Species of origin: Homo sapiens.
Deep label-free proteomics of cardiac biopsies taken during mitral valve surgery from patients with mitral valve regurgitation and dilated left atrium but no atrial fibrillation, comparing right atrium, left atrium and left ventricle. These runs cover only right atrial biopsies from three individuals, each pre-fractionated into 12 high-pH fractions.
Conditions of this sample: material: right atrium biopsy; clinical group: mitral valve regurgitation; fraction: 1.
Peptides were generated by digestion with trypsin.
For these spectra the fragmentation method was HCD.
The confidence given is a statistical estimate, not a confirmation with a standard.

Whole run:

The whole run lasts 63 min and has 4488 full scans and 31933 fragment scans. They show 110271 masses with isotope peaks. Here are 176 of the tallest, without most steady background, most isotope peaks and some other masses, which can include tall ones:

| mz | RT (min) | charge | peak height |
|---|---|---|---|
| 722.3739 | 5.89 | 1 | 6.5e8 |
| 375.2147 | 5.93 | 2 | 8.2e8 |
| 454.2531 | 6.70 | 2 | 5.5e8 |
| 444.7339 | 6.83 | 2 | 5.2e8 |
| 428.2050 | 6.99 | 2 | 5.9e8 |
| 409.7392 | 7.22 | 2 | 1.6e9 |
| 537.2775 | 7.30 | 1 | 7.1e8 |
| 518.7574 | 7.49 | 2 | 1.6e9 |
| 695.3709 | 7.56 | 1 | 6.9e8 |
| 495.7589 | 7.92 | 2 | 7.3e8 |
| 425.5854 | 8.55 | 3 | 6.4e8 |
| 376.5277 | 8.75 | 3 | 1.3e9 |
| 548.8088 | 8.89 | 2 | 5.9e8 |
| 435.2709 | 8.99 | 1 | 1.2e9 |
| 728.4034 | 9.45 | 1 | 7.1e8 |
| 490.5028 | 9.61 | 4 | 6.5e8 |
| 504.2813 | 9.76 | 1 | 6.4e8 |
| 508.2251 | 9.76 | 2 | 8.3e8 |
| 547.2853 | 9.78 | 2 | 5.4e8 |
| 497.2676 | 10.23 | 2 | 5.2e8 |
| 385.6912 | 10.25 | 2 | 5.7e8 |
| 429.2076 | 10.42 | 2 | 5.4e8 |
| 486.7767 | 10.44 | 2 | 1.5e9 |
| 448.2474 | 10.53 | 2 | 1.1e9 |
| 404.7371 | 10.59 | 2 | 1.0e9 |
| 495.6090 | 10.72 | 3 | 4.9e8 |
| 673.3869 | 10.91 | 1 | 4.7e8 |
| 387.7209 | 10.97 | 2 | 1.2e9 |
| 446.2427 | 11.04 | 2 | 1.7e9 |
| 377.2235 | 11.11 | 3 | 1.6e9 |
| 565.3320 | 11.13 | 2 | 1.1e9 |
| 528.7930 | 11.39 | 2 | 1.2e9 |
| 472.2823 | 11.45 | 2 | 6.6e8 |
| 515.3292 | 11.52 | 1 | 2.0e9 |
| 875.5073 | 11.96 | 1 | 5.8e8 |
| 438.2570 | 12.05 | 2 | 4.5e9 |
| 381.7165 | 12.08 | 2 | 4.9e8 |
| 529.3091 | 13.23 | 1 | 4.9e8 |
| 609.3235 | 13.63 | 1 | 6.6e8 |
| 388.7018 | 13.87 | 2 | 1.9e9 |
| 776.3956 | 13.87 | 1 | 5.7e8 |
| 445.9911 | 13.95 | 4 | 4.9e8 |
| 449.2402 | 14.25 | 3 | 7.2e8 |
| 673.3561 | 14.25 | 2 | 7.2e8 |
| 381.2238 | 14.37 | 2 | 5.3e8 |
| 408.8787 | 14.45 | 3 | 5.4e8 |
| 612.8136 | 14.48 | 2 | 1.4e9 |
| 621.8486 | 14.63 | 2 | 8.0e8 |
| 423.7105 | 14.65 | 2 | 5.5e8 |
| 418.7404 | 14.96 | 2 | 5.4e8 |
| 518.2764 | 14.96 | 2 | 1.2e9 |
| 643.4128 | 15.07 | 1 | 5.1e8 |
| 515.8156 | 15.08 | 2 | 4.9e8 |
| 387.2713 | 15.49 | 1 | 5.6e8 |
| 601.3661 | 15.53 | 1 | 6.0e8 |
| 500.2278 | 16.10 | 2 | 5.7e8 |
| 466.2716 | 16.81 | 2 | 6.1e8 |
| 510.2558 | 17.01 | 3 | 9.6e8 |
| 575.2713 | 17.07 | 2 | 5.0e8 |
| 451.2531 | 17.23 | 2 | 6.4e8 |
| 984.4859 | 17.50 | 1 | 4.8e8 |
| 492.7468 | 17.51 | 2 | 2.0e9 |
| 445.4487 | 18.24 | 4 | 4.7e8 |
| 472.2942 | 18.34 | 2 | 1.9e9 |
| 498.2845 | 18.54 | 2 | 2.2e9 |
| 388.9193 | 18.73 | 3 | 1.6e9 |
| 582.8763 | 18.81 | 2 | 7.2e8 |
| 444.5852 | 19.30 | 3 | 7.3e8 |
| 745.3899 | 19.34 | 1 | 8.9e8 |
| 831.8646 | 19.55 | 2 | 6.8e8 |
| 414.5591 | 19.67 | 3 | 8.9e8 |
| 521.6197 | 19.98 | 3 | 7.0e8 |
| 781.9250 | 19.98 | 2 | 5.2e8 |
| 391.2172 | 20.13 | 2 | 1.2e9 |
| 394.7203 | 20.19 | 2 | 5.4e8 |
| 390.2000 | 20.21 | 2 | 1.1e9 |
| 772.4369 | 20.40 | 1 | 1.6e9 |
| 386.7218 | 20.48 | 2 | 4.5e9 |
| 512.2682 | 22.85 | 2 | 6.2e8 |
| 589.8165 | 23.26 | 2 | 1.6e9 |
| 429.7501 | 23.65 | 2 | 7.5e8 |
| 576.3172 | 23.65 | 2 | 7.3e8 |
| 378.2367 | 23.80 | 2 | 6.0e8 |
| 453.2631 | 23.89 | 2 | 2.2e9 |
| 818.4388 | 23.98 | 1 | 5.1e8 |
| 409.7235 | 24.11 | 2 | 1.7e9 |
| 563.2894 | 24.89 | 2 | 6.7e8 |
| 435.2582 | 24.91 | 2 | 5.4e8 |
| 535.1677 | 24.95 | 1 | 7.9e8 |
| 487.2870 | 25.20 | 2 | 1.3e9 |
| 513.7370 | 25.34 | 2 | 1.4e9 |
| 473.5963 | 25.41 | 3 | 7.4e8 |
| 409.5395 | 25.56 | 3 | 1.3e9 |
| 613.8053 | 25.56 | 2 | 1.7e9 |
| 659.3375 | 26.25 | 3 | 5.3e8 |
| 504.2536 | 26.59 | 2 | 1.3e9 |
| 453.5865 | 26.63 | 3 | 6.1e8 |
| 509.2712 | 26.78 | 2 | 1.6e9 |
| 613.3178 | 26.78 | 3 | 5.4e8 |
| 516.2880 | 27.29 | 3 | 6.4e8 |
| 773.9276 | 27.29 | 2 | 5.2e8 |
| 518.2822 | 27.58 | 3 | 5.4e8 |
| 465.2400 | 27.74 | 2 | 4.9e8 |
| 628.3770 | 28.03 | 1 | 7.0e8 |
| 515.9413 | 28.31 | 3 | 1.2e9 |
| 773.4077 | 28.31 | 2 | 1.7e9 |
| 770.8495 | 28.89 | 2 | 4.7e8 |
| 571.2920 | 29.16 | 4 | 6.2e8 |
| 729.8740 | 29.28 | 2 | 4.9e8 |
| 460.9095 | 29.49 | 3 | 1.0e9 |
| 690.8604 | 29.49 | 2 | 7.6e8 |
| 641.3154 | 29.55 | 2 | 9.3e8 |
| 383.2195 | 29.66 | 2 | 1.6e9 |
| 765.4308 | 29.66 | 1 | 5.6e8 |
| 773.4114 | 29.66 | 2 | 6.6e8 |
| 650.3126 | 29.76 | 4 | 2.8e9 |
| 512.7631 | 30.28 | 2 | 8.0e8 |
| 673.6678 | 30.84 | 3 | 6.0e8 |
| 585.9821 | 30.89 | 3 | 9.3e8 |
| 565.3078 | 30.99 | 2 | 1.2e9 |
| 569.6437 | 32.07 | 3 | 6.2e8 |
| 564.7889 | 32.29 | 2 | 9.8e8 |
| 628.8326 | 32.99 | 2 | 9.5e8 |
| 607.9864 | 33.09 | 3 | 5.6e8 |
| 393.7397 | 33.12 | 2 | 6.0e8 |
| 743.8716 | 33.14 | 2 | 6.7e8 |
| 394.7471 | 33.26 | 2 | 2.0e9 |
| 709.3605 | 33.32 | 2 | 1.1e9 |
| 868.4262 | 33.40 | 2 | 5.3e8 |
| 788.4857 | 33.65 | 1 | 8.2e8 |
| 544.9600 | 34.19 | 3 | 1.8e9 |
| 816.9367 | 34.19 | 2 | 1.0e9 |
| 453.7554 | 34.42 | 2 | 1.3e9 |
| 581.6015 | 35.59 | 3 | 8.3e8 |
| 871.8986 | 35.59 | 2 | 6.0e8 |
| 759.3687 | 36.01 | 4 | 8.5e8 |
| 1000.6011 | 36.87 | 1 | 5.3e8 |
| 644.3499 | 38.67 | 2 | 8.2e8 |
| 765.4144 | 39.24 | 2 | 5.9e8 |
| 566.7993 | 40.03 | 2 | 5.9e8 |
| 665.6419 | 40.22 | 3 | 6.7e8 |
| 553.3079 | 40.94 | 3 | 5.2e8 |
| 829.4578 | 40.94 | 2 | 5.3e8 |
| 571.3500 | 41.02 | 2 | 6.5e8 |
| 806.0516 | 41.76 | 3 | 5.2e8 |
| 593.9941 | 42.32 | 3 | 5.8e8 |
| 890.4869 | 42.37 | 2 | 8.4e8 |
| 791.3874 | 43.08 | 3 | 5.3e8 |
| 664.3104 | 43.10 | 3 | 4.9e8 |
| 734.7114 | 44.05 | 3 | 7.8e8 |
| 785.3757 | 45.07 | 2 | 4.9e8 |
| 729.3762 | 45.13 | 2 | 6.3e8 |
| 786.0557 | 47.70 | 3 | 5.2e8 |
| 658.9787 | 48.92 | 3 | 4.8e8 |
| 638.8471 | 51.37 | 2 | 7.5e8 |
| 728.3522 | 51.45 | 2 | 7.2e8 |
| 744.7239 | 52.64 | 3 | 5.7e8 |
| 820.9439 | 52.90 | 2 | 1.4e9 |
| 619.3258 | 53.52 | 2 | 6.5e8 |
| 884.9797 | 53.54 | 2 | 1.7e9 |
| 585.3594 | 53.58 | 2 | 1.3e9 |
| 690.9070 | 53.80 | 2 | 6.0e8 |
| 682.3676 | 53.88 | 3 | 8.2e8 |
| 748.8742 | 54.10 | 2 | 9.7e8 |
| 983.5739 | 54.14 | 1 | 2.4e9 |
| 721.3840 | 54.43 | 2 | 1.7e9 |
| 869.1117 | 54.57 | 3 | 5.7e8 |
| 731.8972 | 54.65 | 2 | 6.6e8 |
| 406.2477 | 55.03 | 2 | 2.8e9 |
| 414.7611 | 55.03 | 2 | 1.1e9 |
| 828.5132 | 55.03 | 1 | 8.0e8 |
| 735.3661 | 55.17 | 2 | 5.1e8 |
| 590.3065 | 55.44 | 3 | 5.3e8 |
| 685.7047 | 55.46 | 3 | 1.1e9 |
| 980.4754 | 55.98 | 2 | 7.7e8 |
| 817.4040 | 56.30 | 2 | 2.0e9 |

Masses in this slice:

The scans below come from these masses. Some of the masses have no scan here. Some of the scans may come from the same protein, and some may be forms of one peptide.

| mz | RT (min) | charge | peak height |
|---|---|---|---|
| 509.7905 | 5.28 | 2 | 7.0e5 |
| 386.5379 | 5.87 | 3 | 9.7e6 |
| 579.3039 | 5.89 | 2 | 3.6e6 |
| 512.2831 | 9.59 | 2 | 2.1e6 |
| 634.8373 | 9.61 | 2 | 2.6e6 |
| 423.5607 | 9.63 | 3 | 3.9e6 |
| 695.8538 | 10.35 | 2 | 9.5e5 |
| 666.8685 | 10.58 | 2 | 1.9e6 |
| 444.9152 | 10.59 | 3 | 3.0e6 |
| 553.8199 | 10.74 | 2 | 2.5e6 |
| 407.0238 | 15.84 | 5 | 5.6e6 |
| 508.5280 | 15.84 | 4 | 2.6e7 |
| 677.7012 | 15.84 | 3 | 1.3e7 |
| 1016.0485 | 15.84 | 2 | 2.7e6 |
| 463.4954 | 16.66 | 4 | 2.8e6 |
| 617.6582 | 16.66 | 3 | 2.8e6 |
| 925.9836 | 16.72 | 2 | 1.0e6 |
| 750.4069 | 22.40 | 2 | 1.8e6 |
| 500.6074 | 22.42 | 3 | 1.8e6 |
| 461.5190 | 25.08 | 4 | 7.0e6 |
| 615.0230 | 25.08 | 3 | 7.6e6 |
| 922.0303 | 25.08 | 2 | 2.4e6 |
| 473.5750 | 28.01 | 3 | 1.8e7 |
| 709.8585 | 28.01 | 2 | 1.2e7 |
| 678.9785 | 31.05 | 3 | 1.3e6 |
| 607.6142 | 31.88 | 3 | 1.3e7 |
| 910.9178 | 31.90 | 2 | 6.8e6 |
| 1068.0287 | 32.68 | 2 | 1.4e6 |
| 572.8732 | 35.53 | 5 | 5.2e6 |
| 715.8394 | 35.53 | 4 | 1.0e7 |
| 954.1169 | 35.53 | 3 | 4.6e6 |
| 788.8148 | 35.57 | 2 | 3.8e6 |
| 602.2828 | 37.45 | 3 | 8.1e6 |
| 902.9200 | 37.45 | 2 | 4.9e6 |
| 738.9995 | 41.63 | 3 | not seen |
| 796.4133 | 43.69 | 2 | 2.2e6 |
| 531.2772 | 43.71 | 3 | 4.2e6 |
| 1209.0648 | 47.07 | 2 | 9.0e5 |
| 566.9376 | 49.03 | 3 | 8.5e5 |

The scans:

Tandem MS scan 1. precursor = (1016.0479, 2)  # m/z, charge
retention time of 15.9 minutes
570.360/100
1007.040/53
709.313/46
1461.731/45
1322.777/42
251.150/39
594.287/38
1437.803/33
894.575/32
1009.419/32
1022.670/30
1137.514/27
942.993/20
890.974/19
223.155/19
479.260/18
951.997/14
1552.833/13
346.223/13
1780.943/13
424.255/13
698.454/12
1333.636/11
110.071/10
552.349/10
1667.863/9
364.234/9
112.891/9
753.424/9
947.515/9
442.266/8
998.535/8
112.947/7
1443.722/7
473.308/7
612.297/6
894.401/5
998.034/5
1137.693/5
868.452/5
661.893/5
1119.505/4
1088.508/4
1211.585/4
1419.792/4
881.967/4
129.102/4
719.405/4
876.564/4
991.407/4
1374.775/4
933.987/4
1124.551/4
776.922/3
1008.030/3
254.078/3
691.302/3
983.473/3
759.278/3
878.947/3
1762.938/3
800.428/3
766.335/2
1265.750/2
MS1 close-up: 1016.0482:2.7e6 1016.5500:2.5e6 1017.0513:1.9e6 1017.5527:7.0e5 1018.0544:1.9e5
Best candidate: HLLDDN(+0.98)GQDKPVKPPTKK
Assignment confidence: very strong
Could also be: none
Source protein: Calpastatin (CAST, P20810)
Assigned peaks: {"H immonium": 110.071, "y1-H2O": 129.102, "a2": 223.155, "b2": 251.150, "b3-H2O": 346.223, "b3": 364.234, "int. KPPT": 424.255, "y4": 473.308, "b4": 479.260, "y5-H2O": 552.349, "y5": 570.360, "b5": 594.287, "y12^2": 661.893, "b6-H2O": 691.302, "y6": 698.454, "b6": 709.313, "y13^2": 719.405, "b7": 766.335, "y14^2": 776.922, "y8-H2O": 876.564, "b16^2": 878.947, "y16-H2O^2": 881.967, "y16^2": 890.974, "b8": 894.401, "y8": 894.575, "b17-H2O^2": 933.987, "b17^2": 942.993, "y17^2": 947.515, "b9-H2O": 991.407, "precursor-H2O^2": 1007.040, "b9": 1009.419, "y9": 1022.670, "b10-H2O": 1119.505, "b10": 1137.514, "y10": 1137.693, "y11": 1265.750, "y12": 1322.777, "b12": 1333.636, "y13-H2O": 1419.792, "y13": 1437.803, "b13-H2O": 1443.722, "b13": 1461.731, "y14": 1552.833, "y15": 1667.863, "y16-H2O": 1762.938, "y16": 1780.943}

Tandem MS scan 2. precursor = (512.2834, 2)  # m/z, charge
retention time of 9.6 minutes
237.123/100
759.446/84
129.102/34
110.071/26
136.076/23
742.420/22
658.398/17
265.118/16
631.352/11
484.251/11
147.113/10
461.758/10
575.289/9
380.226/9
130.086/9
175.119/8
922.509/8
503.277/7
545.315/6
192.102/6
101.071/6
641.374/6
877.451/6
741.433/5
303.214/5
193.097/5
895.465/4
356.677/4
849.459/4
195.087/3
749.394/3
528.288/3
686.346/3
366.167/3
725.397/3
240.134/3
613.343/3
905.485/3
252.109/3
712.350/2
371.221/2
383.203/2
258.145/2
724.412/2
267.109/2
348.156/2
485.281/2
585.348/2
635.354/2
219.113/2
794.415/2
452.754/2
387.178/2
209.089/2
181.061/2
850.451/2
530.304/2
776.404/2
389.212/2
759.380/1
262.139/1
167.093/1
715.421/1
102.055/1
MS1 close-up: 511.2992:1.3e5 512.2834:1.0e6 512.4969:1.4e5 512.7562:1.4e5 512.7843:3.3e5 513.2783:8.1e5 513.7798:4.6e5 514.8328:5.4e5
Best candidate: TYTLRNQK
Assignment confidence: very strong
Could also be: none
Source protein: Amine oxidase [flavin-containing] B (MAOB, P27338)
Assigned peaks: {"Q immonium": 101.071, "y1-H2O": 129.102, "y1-NH3": 130.086, "Y immonium": 136.076, "y1": 147.113, "a2": 237.123, "y2-NH3": 258.145, "b2": 265.118, "b3-H2O": 348.156, "b3": 366.167, "y6-H2O^2": 371.221, "y6^2": 380.226, "y3": 389.212, "y7-H2O^2": 452.754, "y7^2": 461.758, "int. TLRN": 485.281, "precursor-H2O^2": 503.277, "y4-NH3": 528.288, "y4": 545.315, "b5": 635.354, "y5-NH3": 641.374, "y5": 658.398, "y6-H2O": 741.433, "y6-NH3": 742.420, "b6": 749.394, "y6": 759.446, "a7": 849.459, "b7": 877.451, "y7-NH3": 905.485, "y7": 922.509}

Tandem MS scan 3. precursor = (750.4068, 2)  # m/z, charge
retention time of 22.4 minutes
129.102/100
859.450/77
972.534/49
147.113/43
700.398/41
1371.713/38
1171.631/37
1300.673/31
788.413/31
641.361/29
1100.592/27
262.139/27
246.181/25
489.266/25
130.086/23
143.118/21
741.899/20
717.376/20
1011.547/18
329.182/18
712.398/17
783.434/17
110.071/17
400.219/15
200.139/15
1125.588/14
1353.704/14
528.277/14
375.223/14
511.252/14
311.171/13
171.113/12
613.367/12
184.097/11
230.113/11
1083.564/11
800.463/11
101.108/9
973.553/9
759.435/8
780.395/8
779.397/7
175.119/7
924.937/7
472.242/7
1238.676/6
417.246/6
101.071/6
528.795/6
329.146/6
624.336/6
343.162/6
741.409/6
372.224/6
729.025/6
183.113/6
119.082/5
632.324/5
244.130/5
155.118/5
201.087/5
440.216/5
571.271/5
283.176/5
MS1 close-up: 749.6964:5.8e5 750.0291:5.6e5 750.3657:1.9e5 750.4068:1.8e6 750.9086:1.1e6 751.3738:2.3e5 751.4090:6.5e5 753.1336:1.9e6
Best candidate: KAEAQIAAK(+100.02)NLDK
Assignment confidence: strong
Could also be: none
Source protein: Aspartate aminotransferase, mitochondrial (GOT2, P00505)
Assigned peaks: {"Q immonium": 101.071, "a1": 101.108, "y1-H2O": 129.102, "y1-NH3": 130.086, "y1": 147.113, "b2-NH3": 183.113, "b2": 200.139, "int. AE": 201.087, "y2-H2O": 244.130, "y2": 262.139, "b3-H2O": 311.171, "int. EAQ": 329.146, "b3": 329.182, "int. K(+100.02)N": 343.162, "a4": 372.224, "y3": 375.223, "b4": 400.219, "y4-NH3": 472.242, "y4": 489.266, "b5-NH3": 511.252, "b5": 528.277, "int. K(+100.02)NLD": 571.271, "a6": 613.367, "b6-NH3": 624.336, "b6": 641.361, "b7": 712.398, "y5": 717.376, "precursor-NH3^2": 741.899, "b8": 783.434, "y6": 788.413, "y7": 859.450, "y8": 972.534, "b9": 1011.547, "y9-NH3": 1083.564, "y9": 1100.592, "b10": 1125.588, "y10": 1171.631, "b11": 1238.676, "y11": 1300.673, "b12": 1353.704, "y12": 1371.713}

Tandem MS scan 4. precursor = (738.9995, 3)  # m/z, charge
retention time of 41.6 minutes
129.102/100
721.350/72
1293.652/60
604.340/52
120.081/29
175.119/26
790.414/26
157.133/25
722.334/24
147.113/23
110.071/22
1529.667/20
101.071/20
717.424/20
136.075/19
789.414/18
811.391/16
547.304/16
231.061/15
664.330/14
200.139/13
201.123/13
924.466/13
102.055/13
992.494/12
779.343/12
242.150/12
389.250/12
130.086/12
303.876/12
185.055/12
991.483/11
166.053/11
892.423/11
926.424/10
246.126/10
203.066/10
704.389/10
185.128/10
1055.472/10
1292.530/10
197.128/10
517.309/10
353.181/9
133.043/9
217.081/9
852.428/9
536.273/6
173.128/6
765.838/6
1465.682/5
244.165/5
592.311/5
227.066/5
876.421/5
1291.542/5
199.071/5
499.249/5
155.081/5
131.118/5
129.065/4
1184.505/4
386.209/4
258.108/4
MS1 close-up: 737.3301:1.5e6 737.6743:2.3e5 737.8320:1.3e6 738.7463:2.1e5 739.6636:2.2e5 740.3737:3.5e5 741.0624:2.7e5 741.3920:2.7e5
Best candidate: DDQGAAKPFTEEDFQEM(+15.99)IK
Assignment confidence: very strong
Could also be: none
Source protein: MAGUK p55 subfamily member 7 (MPP7, Q5T2T1)
Assigned peaks: {"Q immonium": 101.071, "E immonium": 102.055, "F immonium": 120.081, "y1-H2O": 129.102, "y1-NH3": 130.086, "y1": 147.113, "a2": 203.066, "b2": 231.061, "y4": 536.273, "y5": 664.330, "y6": 811.391, "y7": 926.424, "y8": 1055.472, "y9": 1184.505, "y12-CH4SO": 1465.682, "y12": 1529.667}

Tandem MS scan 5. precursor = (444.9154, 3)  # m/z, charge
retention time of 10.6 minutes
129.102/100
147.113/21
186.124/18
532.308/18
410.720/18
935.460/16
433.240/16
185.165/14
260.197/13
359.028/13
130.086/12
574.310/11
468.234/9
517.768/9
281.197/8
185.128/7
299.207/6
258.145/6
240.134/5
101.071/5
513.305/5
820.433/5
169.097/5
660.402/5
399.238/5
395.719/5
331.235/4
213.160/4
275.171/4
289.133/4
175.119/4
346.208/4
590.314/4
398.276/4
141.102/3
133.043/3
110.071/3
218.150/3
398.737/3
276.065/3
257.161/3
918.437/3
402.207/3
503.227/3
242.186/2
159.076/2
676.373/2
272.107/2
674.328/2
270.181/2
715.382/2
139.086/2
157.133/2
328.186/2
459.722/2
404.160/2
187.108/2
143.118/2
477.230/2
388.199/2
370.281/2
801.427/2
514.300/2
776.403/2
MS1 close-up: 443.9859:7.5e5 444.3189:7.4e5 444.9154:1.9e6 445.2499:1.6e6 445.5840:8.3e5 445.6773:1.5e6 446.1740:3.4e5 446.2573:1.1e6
Best candidate: GKLVDC(+57.02)KVSAQK
Assignment confidence: very strong
Could also be: none
Source protein: Sepiapterin reductase (SPR, P35270)
Assigned peaks: {"Q immonium": 101.071, "y1-H2O": 129.102, "y1-NH3": 130.086, "C(cam) immonium": 133.043, "b3-H2O^2": 141.102, "y1": 147.113, "int. SA": 159.076, "b2-NH3": 169.097, "int. LV-CO": 185.165, "b2": 186.124, "int. VS": 187.108, "int. LV": 213.160, "int. KL": 242.186, "y2-H2O": 257.161, "y2-NH3": 258.145, "y2": 275.171, "int. DC(+57.02)": 276.065, "b3-H2O": 281.197, "int. C(+57.02)K": 289.133, "b3": 299.207, "int. LVD": 328.186, "y3": 346.208, "a4": 370.281, "int. C(+57.02)KV": 388.199, "b4": 398.276, "y7-NH3^2": 402.207, "int. DC(+57.02)K": 404.160, "y7^2": 410.720, "y4": 433.240, "y8-NH3^2": 459.722, "y8^2": 468.234, "int. VDC(+57.02)K": 503.227, "b5": 513.305, "y5-H2O": 514.300, "y9^2": 517.768, "y5": 532.308, "y10^2": 574.310, "y6": 660.402, "b7": 801.427, "y7": 820.433, "y8-NH3": 918.437, "y8": 935.460}

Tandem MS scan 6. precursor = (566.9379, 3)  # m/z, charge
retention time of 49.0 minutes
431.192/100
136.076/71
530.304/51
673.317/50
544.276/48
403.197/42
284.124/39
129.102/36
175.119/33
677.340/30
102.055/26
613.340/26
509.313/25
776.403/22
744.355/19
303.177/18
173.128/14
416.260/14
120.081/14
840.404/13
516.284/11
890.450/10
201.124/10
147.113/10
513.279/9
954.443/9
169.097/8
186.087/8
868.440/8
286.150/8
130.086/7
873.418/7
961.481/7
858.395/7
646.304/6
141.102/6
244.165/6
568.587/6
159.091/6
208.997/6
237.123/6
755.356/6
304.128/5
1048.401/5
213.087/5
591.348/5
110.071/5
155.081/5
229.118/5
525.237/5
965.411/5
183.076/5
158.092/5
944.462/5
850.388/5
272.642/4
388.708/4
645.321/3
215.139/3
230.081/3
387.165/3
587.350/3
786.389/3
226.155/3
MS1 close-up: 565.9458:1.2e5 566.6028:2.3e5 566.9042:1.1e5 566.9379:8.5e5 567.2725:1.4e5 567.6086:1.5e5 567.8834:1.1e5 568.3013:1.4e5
Best candidate: no reliable match

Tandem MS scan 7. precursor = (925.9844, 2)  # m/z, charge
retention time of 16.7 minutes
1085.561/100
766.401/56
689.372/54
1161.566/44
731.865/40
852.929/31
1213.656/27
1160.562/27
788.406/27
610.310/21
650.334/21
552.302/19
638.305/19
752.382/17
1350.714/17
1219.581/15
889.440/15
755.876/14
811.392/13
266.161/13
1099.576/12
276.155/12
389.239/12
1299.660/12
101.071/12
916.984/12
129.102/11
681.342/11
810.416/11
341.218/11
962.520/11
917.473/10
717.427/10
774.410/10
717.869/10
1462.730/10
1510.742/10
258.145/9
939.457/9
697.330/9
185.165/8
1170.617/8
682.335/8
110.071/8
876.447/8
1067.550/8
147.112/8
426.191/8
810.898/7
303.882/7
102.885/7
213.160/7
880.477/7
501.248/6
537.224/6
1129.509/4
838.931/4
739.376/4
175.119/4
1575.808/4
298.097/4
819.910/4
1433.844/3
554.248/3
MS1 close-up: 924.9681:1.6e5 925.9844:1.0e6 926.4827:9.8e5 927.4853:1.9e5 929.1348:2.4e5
Best candidate: VLQC(+57.02)HKPVHAEYLEK
Assignment confidence: very strong
Could also be: none
Source protein: Diphosphoinositol polyphosphate phosphohydrolase 2 (NUDT4, Q9NZJ9) (or a close relative)
Assigned peaks: {"Q immonium": 101.071, "H immonium": 110.071, "y1-H2O": 129.102, "y1": 147.112, "a2": 185.165, "b2": 213.160, "y2-H2O": 258.145, "int. HK": 266.161, "y2": 276.155, "int. C(+57.02)H": 298.097, "b3": 341.218, "y3": 389.239, "int. C(+57.02)HK": 426.191, "b4": 501.248, "y4": 552.302, "int. QC(+57.02)HK": 554.248, "a5": 610.310, "b5": 638.305, "b11^2": 650.334, "y5": 681.342, "int. PVHAEY": 697.330, "b12^2": 731.865, "y6": 752.382, "y12^2": 755.876, "b6": 766.401, "b13^2": 788.406, "y13-H2O^2": 810.898, "y13-NH3^2": 811.392, "y13^2": 819.910, "b14^2": 852.929, "y14^2": 876.447, "y7": 889.440, "precursor-H2O^2": 916.984, "precursor-NH3^2": 917.473, "b8": 962.520, "y9-H2O": 1067.550, "y9": 1085.561, "b9": 1099.576, "b10": 1170.617, "y10": 1213.656, "b11": 1299.660, "y11": 1350.714, "b12": 1462.730, "y12": 1510.742, "b13": 1575.808}

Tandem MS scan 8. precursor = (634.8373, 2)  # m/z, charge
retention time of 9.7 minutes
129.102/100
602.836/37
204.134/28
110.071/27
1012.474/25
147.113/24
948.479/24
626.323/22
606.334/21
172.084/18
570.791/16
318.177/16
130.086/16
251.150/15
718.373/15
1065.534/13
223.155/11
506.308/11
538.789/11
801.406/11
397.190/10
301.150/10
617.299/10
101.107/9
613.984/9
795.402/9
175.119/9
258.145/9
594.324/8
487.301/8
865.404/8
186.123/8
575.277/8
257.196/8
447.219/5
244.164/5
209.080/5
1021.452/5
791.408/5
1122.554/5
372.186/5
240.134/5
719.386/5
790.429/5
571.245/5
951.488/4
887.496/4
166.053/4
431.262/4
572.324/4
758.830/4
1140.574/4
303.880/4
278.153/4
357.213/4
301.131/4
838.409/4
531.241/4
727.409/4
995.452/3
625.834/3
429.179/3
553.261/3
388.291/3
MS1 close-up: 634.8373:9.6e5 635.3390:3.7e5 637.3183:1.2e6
Best candidate: KKFM(+15.99)GTELNGK
Assignment confidence: very strong
Could also be: none
Source protein: D-3-phosphoglycerate dehydrogenase (PHGDH, O43175)
Assigned peaks: {"a1": 101.107, "y1-H2O": 129.102, "y1-NH3": 130.086, "y1": 147.113, "y2-H2O": 186.123, "y2": 204.134, "b2": 257.196, "y3-NH3": 301.150, "y3": 318.177, "y4": 431.262, "b4-CH4SO": 487.301, "y10-CH4SO^2": 538.789, "b10-NH3^2": 553.261, "y10^2": 570.791, "precursor-CH4SO^2": 602.836, "precursor-H2O^2": 625.834, "precursor-NH3^2": 626.323, "y7": 718.373, "y8-CH4SO": 801.406, "b7": 838.409, "y8": 865.404, "b8-CH4SO": 887.496, "y9-CH4SO": 948.479, "b8": 951.488, "y9-NH3": 995.452, "y9": 1012.474, "b9": 1065.534, "b10": 1122.554, "y10": 1140.574}

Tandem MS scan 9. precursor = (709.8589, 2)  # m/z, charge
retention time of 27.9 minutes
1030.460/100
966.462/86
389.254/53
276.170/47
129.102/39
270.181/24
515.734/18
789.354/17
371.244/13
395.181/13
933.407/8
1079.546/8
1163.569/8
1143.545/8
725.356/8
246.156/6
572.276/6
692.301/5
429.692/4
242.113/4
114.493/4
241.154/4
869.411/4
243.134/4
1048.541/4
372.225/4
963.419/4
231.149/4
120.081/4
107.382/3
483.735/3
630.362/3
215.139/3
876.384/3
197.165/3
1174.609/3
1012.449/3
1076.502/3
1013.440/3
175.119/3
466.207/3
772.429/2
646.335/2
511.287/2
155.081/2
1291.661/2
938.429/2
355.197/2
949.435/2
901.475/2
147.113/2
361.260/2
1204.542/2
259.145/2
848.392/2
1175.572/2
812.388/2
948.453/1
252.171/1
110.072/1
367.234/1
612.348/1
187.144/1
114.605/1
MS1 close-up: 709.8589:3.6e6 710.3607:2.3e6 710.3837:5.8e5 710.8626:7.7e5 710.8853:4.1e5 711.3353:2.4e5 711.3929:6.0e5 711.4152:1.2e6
Best candidate: FKIPGSPPESM(+15.99)GR
Assignment confidence: very strong
Could also be: none
Source protein: Rab GDP dissociation inhibitor beta (GDI2, P50395)
Assigned peaks: {"F immonium": 120.081, "int. PG": 155.081, "y1": 175.119, "int. PGS": 242.113, "b2-NH3": 259.145, "b2": 276.170, "int. IPGS": 355.197, "a3": 361.260, "b3-H2O": 371.244, "b3-NH3": 372.225, "b3": 389.254, "y7^2": 395.181, "y8-H2O^2": 429.692, "y4": 466.207, "y10-CH4SO^2": 483.735, "y10^2": 515.734, "y11^2": 572.276, "b6-H2O": 612.348, "b6": 630.362, "y6": 692.301, "y7-CH4SO": 725.356, "y7": 789.354, "y8-CH4SO": 812.388, "y9-CH4SO": 869.411, "y8": 876.384, "y9": 933.407, "y10-CH4SO": 966.462, "y10-H2O": 1012.449, "y10-NH3": 1013.440, "y10": 1030.460, "y11-CH4SO": 1079.546, "y11": 1143.545}

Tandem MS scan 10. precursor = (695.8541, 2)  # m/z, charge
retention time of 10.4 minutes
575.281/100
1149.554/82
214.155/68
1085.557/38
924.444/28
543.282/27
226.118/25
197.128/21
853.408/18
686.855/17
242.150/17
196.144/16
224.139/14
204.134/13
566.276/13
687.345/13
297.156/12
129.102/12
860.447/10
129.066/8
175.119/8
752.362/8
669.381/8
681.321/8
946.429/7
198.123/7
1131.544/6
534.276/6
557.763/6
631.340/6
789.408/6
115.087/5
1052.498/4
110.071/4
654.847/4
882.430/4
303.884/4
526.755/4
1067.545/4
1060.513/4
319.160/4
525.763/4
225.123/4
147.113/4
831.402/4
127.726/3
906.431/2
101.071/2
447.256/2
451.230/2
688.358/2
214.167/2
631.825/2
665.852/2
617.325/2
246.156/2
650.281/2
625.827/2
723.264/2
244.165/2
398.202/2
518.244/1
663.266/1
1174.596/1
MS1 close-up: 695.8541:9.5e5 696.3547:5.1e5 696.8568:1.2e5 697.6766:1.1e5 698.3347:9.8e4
Best candidate: QIPQATASM(+15.99)KDGK
Assignment confidence: very strong
Could also be: none
Source protein: D-3-phosphoglycerate dehydrogenase (PHGDH, O43175)
Assigned peaks: {"a1": 101.071, "y1-H2O": 129.102, "y1": 147.113, "int. PQ-CO": 198.123, "y2": 204.134, "a2": 214.155, "b2-H2O": 224.139, "b2-NH3": 225.123, "int. PQ": 226.118, "b2": 242.150, "int. PQA": 297.156, "y3": 319.160, "int. PQAT": 398.202, "y4": 447.256, "y10-NH3^2": 518.244, "y10^2": 526.755, "y11-CH4SO^2": 543.282, "y11-H2O^2": 566.276, "y11^2": 575.281, "y6-CH4SO": 617.325, "y12^2": 631.825, "y6": 681.321, "precursor-NH3^2": 687.345, "y7-CH4SO": 688.358, "y7": 752.362, "y8-CH4SO": 789.408, "y8": 853.408, "y9-CH4SO": 860.447, "y9-H2O": 906.431, "y9": 924.444, "y10": 1052.498, "y11-CH4SO": 1085.557, "y11-H2O": 1131.544, "y11": 1149.554}

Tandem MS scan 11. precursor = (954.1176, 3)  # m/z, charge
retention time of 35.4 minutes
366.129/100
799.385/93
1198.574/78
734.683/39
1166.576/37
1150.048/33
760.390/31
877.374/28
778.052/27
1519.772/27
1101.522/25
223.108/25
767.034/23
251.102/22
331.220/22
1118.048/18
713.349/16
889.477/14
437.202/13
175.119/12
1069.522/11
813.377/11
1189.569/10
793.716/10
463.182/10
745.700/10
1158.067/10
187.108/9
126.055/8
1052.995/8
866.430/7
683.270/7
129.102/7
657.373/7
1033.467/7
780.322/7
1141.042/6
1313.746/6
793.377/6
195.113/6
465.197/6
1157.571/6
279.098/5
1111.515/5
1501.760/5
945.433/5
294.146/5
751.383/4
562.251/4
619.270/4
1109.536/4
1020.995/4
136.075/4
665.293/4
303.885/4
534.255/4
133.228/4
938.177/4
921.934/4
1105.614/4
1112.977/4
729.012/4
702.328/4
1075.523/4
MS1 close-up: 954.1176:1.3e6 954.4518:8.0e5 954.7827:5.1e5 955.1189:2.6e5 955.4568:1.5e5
Best candidate: SYDVPPPPM(+15.99)EPDHPFYSNISKDRR
Assignment confidence: strong
Could also be: none
Source protein: Phosphoglycerate mutase 1 (PGAM1, P18669) (or a close relative)
Assigned peaks: {"Y immonium": 136.075, "y1": 175.119, "int. PP": 195.113, "a2": 223.108, "b2": 251.102, "int. YD": 279.098, "y2": 331.220, "b3": 366.129, "a4": 437.202, "b4": 465.197, "a5": 534.255, "b5": 562.251, "int. PPPPM(+15.99)E": 665.293, "int. PPM(+15.99)EPD": 683.270, "y12-H2O^2": 751.383, "y12^2": 760.390, "y14^2": 866.430, "y17-CH4SO^2": 1020.995, "y17^2": 1052.995, "y18-CH4SO^2": 1069.522, "y18^2": 1101.522, "y19-CH4SO^2": 1118.048, "y19-H2O^2": 1141.042, "y19^2": 1150.048, "y20-CH4SO^2": 1166.576, "y20-H2O^2": 1189.569, "y20^2": 1198.574, "y12-H2O": 1501.760, "y12": 1519.772}

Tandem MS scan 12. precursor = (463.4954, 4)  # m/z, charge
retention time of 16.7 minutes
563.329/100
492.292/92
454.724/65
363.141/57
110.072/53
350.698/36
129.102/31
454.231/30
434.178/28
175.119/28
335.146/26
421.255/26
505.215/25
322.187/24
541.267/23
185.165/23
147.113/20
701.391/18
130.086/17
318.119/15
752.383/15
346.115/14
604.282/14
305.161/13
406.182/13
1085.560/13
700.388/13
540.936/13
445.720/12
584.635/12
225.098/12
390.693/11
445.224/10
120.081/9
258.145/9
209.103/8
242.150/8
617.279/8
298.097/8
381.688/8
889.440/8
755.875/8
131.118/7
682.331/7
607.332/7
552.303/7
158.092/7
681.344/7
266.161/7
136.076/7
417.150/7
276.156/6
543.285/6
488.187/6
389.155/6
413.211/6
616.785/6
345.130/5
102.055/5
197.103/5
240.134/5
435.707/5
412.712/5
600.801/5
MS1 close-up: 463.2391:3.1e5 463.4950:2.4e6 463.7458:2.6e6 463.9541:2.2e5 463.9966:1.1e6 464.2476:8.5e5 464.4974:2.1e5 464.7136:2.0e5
The same neutral mass as scan 7, at another charge and at about the same time. Shared peaks include that scan's y1, y2, y4, y5, y6, y7, y9 and y12^2.
Best candidate: VLQC(+57.02)HKPVHAEYLEK
Assignment confidence: very strong
Could also be: none
Source protein: Diphosphoinositol polyphosphate phosphohydrolase 2 (NUDT4, Q9NZJ9) (or a close relative)
Assigned peaks: {"E immonium": 102.055, "H immonium": 110.072, "y1-H2O": 129.102, "y1-NH3": 130.086, "Y immonium": 136.076, "y1": 147.113, "a2": 185.165, "y2-H2O": 258.145, "y2": 276.156, "y7^2": 445.224, "y9^2": 543.285, "y4": 552.303, "y14^3": 584.635, "y10^2": 607.332, "y5": 681.344, "y6": 752.383, "y12^2": 755.875, "y7": 889.440, "y9": 1085.560}

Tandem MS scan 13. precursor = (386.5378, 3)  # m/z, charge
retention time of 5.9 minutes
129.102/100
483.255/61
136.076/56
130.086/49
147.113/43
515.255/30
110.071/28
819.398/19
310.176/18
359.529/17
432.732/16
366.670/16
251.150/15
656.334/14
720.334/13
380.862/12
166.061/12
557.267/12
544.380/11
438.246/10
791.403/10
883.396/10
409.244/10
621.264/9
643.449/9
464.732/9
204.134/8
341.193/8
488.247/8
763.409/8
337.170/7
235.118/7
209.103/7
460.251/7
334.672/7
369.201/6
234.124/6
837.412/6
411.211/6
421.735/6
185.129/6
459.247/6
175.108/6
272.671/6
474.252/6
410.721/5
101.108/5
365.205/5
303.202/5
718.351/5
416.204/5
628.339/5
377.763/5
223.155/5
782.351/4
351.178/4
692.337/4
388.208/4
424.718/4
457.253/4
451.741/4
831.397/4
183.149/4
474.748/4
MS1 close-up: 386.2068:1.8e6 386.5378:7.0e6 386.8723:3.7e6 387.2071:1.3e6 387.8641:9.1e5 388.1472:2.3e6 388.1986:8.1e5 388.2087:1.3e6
Best candidate: KTTM(+15.99)RDVYK
Assignment confidence: very strong
Could also be: none
Source protein: Rab GDP dissociation inhibitor beta (GDI2, P50395)
Assigned peaks: {"a1": 101.108, "y1-H2O": 129.102, "y1-NH3": 130.086, "Y immonium": 136.076, "y1": 147.113, "a3": 303.202, "y2": 310.176, "precursor-CH4SO^3": 365.205, "b6-NH3^2": 366.670, "precursor-NH3^3": 380.862, "y3": 409.244, "b7-NH3^2": 416.204, "b7^2": 424.718, "y7-CH4SO^2": 432.732, "y7^2": 464.732, "y8-CH4SO^2": 483.255, "y8^2": 515.255, "y6-CH4SO": 763.409, "b7-NH3": 831.397}

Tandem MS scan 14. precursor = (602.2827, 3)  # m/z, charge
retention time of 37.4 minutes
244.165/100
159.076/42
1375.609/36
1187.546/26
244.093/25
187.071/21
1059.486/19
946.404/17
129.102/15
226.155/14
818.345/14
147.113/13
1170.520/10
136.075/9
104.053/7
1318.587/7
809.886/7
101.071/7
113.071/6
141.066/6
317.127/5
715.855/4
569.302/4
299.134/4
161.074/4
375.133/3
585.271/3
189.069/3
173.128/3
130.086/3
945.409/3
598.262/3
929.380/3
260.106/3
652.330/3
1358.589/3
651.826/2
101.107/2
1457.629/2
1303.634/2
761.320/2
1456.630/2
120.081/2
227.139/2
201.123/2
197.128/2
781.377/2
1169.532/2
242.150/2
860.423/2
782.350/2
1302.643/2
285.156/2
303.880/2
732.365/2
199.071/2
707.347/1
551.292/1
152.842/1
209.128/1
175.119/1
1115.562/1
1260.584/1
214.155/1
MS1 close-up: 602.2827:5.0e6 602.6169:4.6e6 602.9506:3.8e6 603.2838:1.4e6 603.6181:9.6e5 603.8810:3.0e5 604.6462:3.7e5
Best candidate: DAGMQLQGYRYYDPK
Assignment confidence: strong
Could also be: none
Source protein: Aspartate aminotransferase, mitochondrial (GOT2, P00505)
Assigned peaks: {"Q immonium": 101.071, "K immonium": 101.107, "M immonium": 104.053, "y1-H2O": 129.102, "y1-NH3": 130.086, "Y immonium": 136.075, "y1": 147.113, "a2": 159.076, "int. GM-CO": 161.074, "b2": 187.071, "int. GM": 189.069, "int. QL-CO": 214.155, "y2-H2O": 226.155, "y2-NH3": 227.139, "int. QL": 242.150, "b3": 244.093, "y2": 244.165, "int. MQ": 260.106, "int. GMQ": 317.127, "b4": 375.133, "b6-H2O": 598.262, "y10^2": 651.826, "y10^2 iso1": 652.330, "y11-NH3^2": 707.347, "y11^2": 715.855, "y12^2": 781.377, "y13^2": 809.886, "b9-H2O": 946.404, "y10": 1302.643}

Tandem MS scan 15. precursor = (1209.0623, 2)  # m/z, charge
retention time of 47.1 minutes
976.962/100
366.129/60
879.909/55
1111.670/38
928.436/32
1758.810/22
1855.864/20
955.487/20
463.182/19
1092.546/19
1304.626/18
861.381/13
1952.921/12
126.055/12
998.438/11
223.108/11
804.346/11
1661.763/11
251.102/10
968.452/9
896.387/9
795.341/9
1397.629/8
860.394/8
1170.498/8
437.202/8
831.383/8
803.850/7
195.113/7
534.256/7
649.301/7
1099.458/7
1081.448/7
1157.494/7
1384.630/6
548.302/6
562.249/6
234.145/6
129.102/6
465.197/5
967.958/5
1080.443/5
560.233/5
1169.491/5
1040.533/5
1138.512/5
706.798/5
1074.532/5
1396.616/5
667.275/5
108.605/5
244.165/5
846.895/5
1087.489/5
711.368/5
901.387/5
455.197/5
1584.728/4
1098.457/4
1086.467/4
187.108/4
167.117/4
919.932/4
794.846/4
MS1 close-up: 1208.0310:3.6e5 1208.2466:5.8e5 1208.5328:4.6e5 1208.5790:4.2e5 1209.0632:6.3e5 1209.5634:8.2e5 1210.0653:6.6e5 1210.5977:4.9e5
Relative to scan 11, the neutral mass is about 443.22 Da lighter. Recurring here: that scan's b2, b3, b4 and b5. Moved by the same mass, divided by the ion's charge: scan 11's y17^2 to 831.383 (y14^2 here), y18^2 to 879.909 (y15^2 here), y19^2 to 928.436 (y16^2 here), y20^2 to 976.962 (y17^2 here).
Best candidate: SYDVPPPPMEPDHPFYSNISK
Assignment confidence: very strong
Could also be: none
Source protein: Phosphoglycerate mutase 1 (PGAM1, P18669) (or a close relative)
Assigned peaks: {"y1-H2O": 129.102, "int. PP-CO": 167.117, "int. PP": 195.113, "a2": 223.108, "y2": 234.145, "b2": 251.102, "b3": 366.129, "a4": 437.202, "int. PPME": 455.197, "b4": 465.197, "a5": 534.256, "y5": 548.302, "b5": 562.249, "int. PPPPME": 649.301, "int. PPMEPD": 667.275, "y6": 711.368, "y14^2": 831.383, "y15^2": 879.909, "y16-NH3^2": 919.932, "y16^2": 928.436, "y8": 955.487, "y17-H2O^2": 967.958, "y17-NH3^2": 968.452, "y17^2": 976.962, "y9-H2O": 1074.532, "y9": 1092.546, "y11": 1304.626, "y14": 1661.763, "y15": 1758.810, "y16": 1855.864, "y17": 1952.921}

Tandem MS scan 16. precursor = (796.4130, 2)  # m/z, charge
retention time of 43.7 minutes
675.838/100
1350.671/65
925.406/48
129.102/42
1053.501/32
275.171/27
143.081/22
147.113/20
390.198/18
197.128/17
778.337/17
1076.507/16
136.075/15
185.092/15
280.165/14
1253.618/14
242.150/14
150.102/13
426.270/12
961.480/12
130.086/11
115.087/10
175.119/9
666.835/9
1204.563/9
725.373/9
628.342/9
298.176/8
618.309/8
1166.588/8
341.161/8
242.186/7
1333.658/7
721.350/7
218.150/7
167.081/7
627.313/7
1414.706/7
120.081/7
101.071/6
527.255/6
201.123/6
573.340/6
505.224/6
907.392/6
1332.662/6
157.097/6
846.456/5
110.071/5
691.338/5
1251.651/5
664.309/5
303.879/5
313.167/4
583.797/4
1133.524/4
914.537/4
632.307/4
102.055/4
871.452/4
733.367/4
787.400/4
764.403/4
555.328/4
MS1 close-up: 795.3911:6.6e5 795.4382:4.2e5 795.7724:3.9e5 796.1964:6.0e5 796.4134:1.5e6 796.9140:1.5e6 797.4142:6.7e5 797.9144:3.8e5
Best candidate: AAVPSIKFC(+57.02)LDN(+0.98)GAK
Assignment confidence: very strong
Could also be: none
Source protein: Phosphoglycerate kinase 1 (PGK1, P00558)
Assigned peaks: {"a2": 115.087, "F immonium": 120.081, "y1-H2O": 129.102, "y1-NH3": 130.086, "b2": 143.081, "y1": 147.113, "int. PS-CO": 157.097, "int. PS-H2O": 167.081, "int. PS": 185.092, "int. VP": 197.128, "y2-NH3": 201.123, "y2": 218.150, "b3": 242.150, "int. IK": 242.186, "y3": 275.171, "int. PSI-H2O": 280.165, "int. PSI": 298.176, "y4": 390.198, "int. PSIK": 426.270, "y5": 505.224, "y9^2": 527.255, "int. PSIKF": 573.340, "y10^2": 583.797, "y6": 618.309, "y11^2": 627.313, "y12-H2O^2": 666.835, "y12^2": 675.838, "y13^2": 725.373, "int. PSIKFC(+57.02)": 733.367, "y7": 778.337, "precursor-H2O^2": 787.400, "y8-H2O": 907.392, "y8": 925.406, "y9": 1053.501, "y10": 1166.588, "y11": 1253.618, "y12-H2O": 1332.662, "y12-H2O iso1": 1333.658, "y12": 1350.671}

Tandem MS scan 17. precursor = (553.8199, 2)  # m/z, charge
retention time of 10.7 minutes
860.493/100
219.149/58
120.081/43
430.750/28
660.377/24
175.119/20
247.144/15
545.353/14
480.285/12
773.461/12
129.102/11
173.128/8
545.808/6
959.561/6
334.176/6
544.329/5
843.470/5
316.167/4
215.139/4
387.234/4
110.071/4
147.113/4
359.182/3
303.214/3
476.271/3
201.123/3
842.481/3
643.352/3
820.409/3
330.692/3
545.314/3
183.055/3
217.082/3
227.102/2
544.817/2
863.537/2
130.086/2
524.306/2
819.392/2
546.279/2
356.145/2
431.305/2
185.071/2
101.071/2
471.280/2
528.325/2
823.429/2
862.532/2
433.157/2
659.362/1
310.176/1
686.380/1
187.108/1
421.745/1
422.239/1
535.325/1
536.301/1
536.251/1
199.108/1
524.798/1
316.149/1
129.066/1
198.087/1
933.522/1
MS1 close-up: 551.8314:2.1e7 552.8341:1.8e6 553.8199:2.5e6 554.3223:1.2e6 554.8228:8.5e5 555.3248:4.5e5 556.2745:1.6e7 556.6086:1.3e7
Best candidate: FVSIDNKKR
Assignment confidence: very strong
Could also be: none
Source protein: Renalase (RNLS, Q5VYX0)
Assigned peaks: {"F immonium": 120.081, "int. SI-CO": 173.128, "y1": 175.119, "int. VS": 187.108, "int. SI": 201.123, "a2": 219.149, "b2": 247.144, "y2": 303.214, "int. SID": 316.149, "b3-H2O": 316.167, "y5^2": 330.692, "b3": 334.176, "y6^2": 387.234, "y7-H2O^2": 421.745, "y7-NH3^2": 422.239, "y7^2": 430.750, "y3": 431.305, "y8-H2O^2": 471.280, "y8^2": 480.285, "y4-NH3": 528.325, "precursor-H2O^2": 544.817, "precursor-H2O^2 iso1": 545.314, "y4": 545.353, "y5-NH3": 643.352, "y5": 660.377, "y6": 773.461, "y7-H2O": 842.481, "y7-NH3": 843.470, "y7": 860.493, "y8": 959.561}

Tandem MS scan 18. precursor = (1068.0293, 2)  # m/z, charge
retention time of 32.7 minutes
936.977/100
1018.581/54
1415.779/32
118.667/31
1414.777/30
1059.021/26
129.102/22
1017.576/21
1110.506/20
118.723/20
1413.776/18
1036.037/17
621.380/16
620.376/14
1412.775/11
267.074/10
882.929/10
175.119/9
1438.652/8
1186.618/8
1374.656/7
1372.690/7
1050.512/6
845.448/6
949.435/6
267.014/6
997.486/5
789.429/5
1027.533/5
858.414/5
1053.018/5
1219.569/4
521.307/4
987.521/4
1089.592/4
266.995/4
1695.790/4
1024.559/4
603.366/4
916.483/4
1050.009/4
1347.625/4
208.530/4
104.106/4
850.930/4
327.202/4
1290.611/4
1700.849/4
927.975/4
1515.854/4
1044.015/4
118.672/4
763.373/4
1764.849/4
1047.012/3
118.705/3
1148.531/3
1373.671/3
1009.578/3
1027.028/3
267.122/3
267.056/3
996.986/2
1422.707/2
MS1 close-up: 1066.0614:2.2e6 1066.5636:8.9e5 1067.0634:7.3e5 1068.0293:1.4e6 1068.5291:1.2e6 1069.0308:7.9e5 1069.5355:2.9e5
Best candidate: FDLSGSRGEAQAAGPSGVSVSR
Assignment confidence: strong
Could also be: none
Source protein: Kelch repeat and BTB domain-containing protein 11 (KBTBD11, O94819)
Assigned peaks: {"y1": 175.119, "b7": 763.373, "y9": 845.448, "y10": 916.483, "y20-H2O^2": 927.975, "y20^2": 936.977, "b9": 949.435, "y11": 987.521, "precursor-H2O^2": 1059.021, "b11": 1148.531, "y13": 1186.618, "b12": 1219.569, "b13": 1290.611, "b14": 1347.625, "y15": 1372.690}

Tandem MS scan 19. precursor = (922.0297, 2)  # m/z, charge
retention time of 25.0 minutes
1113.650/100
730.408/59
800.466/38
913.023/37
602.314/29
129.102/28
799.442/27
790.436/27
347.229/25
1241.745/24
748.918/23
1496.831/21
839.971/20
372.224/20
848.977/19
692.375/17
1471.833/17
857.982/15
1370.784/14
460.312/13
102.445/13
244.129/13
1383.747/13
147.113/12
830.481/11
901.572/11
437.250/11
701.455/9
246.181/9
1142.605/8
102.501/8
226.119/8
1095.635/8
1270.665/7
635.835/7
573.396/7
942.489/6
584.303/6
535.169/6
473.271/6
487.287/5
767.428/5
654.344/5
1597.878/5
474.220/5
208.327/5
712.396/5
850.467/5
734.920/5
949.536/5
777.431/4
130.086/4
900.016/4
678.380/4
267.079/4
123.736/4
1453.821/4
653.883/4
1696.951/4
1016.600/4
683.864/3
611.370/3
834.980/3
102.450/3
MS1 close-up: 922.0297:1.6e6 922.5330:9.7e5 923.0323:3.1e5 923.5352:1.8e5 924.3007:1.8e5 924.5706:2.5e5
Best candidate: KDKTEKPDTVQLLTVK
Assignment confidence: very strong
Could also be: none
Source protein: A-kinase anchor protein 12 (AKAP12, Q02952)
Assigned peaks: {"y1-H2O": 129.102, "y1-NH3": 130.086, "y1": 147.113, "b2-H2O": 226.119, "b2": 244.129, "y2": 246.181, "y3": 347.229, "b3": 372.224, "y4": 460.312, "b4": 473.271, "int. DKTE": 474.220, "int. KTEK": 487.287, "y5": 573.396, "b5-H2O": 584.303, "b5": 602.314, "b11^2": 635.835, "int. PDTVQL": 654.344, "b12-NH3^2": 683.864, "b12^2": 692.375, "y6": 701.455, "b6-H2O": 712.396, "b6": 730.408, "b13^2": 748.918, "b14-H2O^2": 790.436, "b14^2": 799.442, "y14^2": 800.466, "b15-H2O^2": 839.971, "b15^2": 848.977, "y15^2": 857.982, "y8": 901.572, "precursor-H2O^2": 913.023, "b8": 942.489, "y9": 1016.600, "y10-H2O": 1095.635, "y10": 1113.650, "b10": 1142.605, "y11": 1241.745, "b11": 1270.665, "y12": 1370.784, "b12": 1383.747, "y13-H2O": 1453.821, "y13": 1471.833, "b13": 1496.831, "b14": 1597.878, "b15": 1696.951}

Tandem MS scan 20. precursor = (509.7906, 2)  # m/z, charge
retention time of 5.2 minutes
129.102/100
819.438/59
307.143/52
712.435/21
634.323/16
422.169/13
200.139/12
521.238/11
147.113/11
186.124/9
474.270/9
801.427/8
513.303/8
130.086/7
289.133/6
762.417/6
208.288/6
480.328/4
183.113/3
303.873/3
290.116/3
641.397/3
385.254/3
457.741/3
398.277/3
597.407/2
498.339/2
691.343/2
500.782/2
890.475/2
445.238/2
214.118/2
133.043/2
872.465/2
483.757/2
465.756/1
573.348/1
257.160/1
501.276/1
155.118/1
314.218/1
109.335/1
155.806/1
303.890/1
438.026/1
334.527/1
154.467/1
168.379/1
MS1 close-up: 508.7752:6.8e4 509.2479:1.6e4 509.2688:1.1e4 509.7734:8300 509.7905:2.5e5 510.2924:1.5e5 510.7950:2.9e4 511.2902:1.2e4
Best candidate: AKGKLVDC(+57.02)K
Assignment confidence: very strong
Could also be: none
Source protein: Sepiapterin reductase (SPR, P35270)
Assigned peaks: {"y1-H2O": 129.102, "y1-NH3": 130.086, "C(cam) immonium": 133.043, "y1": 147.113, "b2-NH3": 183.113, "int. KG": 186.124, "b2": 200.139, "b3": 257.160, "y2-H2O": 289.133, "y2-NH3": 290.116, "y2": 307.143, "int. KGK": 314.218, "b4": 385.254, "int. GKLV": 398.277, "y3": 422.169, "y8-NH3^2": 465.756, "y8^2": 474.270, "b5-H2O": 480.328, "b5": 498.339, "precursor-H2O^2": 500.782, "precursor-NH3^2": 501.276, "y4": 521.238, "b6": 597.407, "y5": 634.323, "b7": 712.435, "y6": 762.417, "y7-H2O": 801.427, "y7": 819.438, "b8": 872.465}

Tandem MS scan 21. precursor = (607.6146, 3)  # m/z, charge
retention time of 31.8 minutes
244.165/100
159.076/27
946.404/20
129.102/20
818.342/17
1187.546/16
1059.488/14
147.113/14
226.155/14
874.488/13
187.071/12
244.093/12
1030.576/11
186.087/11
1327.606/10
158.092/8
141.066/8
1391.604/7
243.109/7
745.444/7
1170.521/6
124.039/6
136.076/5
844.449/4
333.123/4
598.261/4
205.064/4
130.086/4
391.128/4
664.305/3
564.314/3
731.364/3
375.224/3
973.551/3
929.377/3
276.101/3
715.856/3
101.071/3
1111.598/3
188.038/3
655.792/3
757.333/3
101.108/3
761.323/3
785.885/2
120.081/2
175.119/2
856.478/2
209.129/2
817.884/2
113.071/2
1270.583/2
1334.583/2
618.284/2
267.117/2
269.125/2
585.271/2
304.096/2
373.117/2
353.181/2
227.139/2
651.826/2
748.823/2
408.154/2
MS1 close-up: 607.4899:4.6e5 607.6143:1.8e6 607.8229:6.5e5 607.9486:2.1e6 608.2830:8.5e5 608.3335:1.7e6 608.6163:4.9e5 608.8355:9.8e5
Compared with scan 14, this peptide measures about 16.00 Da heavier. Shared peaks include scan 14's b2, b3, y1, y2, y10^2 and y11^2. Moved by the same mass, divided by the ion's charge: that scan's b4 to 391.128, y13^2 to 817.884.
Best candidate: DAGM(+15.99)QLQGYRYYDPK
Assignment confidence: strong
Could also be: none
Source protein: Aspartate aminotransferase, mitochondrial (GOT2, P00505)
Assigned peaks: {"Q immonium": 101.071, "K immonium": 101.108, "y1-H2O": 129.102, "y1-NH3": 130.086, "Y immonium": 136.076, "y1": 147.113, "a2": 159.076, "b2": 187.071, "y2-H2O": 226.155, "y2-NH3": 227.139, "b3": 244.093, "y2": 244.165, "int. AGM(+15.99)": 276.101, "int. GM(+15.99)Q": 333.123, "b4-H2O": 373.117, "b4": 391.128, "int. RYYD": 598.261, "y10^2": 651.826, "y11^2": 715.856, "y13-CH4SO^2": 785.885, "y13^2": 817.884}

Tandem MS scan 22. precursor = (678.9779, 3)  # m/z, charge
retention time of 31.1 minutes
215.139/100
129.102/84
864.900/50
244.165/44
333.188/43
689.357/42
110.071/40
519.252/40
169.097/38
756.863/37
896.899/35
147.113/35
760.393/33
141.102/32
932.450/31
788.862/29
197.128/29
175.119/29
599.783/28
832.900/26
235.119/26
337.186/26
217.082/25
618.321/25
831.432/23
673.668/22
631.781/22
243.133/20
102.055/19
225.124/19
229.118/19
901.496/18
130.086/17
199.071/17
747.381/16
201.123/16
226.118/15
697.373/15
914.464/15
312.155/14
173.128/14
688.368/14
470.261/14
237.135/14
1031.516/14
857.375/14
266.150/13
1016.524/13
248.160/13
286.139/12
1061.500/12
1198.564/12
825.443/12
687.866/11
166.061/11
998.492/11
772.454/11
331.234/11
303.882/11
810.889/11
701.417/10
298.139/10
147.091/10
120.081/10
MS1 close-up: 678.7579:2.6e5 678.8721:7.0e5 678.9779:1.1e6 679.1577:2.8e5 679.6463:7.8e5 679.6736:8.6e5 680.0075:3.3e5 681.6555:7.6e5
Best candidate: ELSESQVHM(+15.99)M(+15.99)AAAVADGTR
Assignment confidence: very strong
Could also be: none
Source protein: A-kinase anchor protein 12 (AKAP12, Q02952)
Assigned peaks: {"a1": 102.055, "H immonium": 110.071, "y1": 175.119, "a2": 215.139, "b2-H2O": 225.124, "b2": 243.133, "int. VAD": 286.139, "b3-H2O": 312.155, "y3": 333.188, "y5": 519.252, "y12-CH4SO^2": 599.783, "y6": 618.321, "y12^2": 631.781, "y7": 689.357, "y15-CH4SO^2": 756.863, "y8": 760.393, "y15^2": 788.862, "y9": 831.432, "y17-CH4SO^2": 864.900, "y17^2": 896.899, "y10-CH4SO": 914.464, "y11-CH4SO": 1061.500, "y12-CH4SO": 1198.564}

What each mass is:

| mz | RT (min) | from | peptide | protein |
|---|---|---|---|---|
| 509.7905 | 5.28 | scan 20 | AKGKLVDC(+57.02)K | SPR |
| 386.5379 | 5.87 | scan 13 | KTTM(+15.99)RDVYK | GDI2 |
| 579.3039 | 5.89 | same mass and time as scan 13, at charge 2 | KTTM(+15.99)RDVYK | GDI2 |
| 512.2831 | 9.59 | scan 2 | TYTLRNQK | MAOB |
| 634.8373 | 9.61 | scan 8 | KKFM(+15.99)GTELNGK | PHGDH |
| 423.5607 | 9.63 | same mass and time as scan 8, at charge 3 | KKFM(+15.99)GTELNGK | PHGDH |
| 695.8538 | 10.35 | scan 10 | QIPQATASM(+15.99)KDGK | PHGDH |
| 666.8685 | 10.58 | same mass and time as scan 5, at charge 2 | GKLVDC(+57.02)KVSAQK | SPR |
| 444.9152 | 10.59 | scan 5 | GKLVDC(+57.02)KVSAQK | SPR |
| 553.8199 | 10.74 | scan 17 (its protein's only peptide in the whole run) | FVSIDNKKR | RNLS (rests on one peptide) |
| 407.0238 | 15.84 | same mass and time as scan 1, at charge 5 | HLLDDN(+0.98)GQDKPVKPPTKK | CAST |
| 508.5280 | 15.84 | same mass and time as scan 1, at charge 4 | HLLDDN(+0.98)GQDKPVKPPTKK | CAST |
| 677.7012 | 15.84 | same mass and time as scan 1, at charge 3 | HLLDDN(+0.98)GQDKPVKPPTKK | CAST |
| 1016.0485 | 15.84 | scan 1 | HLLDDN(+0.98)GQDKPVKPPTKK | CAST |
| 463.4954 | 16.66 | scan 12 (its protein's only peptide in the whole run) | VLQC(+57.02)HKPVHAEYLEK | NUDT4 (or a close relative) (rests on one peptide) |
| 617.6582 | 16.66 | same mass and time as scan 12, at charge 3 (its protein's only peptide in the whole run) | VLQC(+57.02)HKPVHAEYLEK | NUDT4 (or a close relative) (rests on one peptide) |
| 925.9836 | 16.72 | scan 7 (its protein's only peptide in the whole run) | VLQC(+57.02)HKPVHAEYLEK | NUDT4 (or a close relative) (rests on one peptide) |
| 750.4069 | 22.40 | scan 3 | KAEAQIAAK(+100.02)NLDK | GOT2 |
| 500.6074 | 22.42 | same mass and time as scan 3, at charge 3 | KAEAQIAAK(+100.02)NLDK | GOT2 |
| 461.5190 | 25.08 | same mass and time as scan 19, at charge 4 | KDKTEKPDTVQLLTVK | AKAP12 |
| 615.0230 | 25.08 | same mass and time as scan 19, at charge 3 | KDKTEKPDTVQLLTVK | AKAP12 |
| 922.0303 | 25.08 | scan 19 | KDKTEKPDTVQLLTVK | AKAP12 |
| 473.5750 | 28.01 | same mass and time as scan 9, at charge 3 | FKIPGSPPESM(+15.99)GR | GDI2 |
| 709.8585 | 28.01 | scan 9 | FKIPGSPPESM(+15.99)GR | GDI2 |
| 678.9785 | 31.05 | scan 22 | ELSESQVHM(+15.99)M(+15.99)AAAVADGTR | AKAP12 |
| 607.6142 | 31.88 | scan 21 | DAGM(+15.99)QLQGYRYYDPK | GOT2 |
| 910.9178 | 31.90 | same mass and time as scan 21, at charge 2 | DAGM(+15.99)QLQGYRYYDPK | GOT2 |
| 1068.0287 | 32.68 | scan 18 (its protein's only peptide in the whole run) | FDLSGSRGEAQAAGPSGVSVSR | KBTBD11 (rests on one peptide) |
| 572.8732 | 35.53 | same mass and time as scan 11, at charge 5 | SYDVPPPPM(+15.99)EPDHPFYSNISKDRR | PGAM1 (or a close relative) |
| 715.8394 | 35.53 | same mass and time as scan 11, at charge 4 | SYDVPPPPM(+15.99)EPDHPFYSNISKDRR | PGAM1 (or a close relative) |
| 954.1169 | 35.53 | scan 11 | SYDVPPPPM(+15.99)EPDHPFYSNISKDRR | PGAM1 (or a close relative) |
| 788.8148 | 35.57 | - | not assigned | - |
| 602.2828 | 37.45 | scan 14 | DAGMQLQGYRYYDPK | GOT2 |
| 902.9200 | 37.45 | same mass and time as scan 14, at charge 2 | DAGMQLQGYRYYDPK | GOT2 |
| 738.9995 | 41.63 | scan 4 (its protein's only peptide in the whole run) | DDQGAAKPFTEEDFQEM(+15.99)IK | MPP7 (rests on one peptide) |
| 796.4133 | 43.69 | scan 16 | AAVPSIKFC(+57.02)LDN(+0.98)GAK | PGK1 |
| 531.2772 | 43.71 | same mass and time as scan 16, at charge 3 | AAVPSIKFC(+57.02)LDN(+0.98)GAK | PGK1 |
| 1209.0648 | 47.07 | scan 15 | SYDVPPPPMEPDHPFYSNISK | PGAM1 (or a close relative) |
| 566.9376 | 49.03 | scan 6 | not assigned | - |

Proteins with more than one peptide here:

- Scans 3, 14 and 21: 2 peptides of Aspartate aminotransferase, mitochondrial (GOT2, P00505). These scans cover residues 82-94 and 171-185 of its 430 residues.
- Scans 5 and 20: 2 peptides of Sepiapterin reductase (SPR, P35270). These scans cover residues 227-240 of its 261 residues.
- Scans 8 and 10: 2 peptides of D-3-phosphoglycerate dehydrogenase (PHGDH, O43175). These scans cover residues 120-132 and 136-146 of its 533 residues.
- Scans 9 and 13: 2 peptides of Rab GDP dissociation inhibitor beta (GDI2, P50395). These scans cover residues 56-68 and 165-173 of its 445 residues.
- Scans 11 and 15: 2 peptides of Phosphoglycerate mutase 1 (PGAM1, P18669). These scans cover residues 118-141 of its 254 residues. Each could also come from a close relative.
- Scans 19 and 22: 2 peptides of A-kinase anchor protein 12 (AKAP12, Q02952). These scans cover residues 187-202 and 883-901 of its 1782 residues.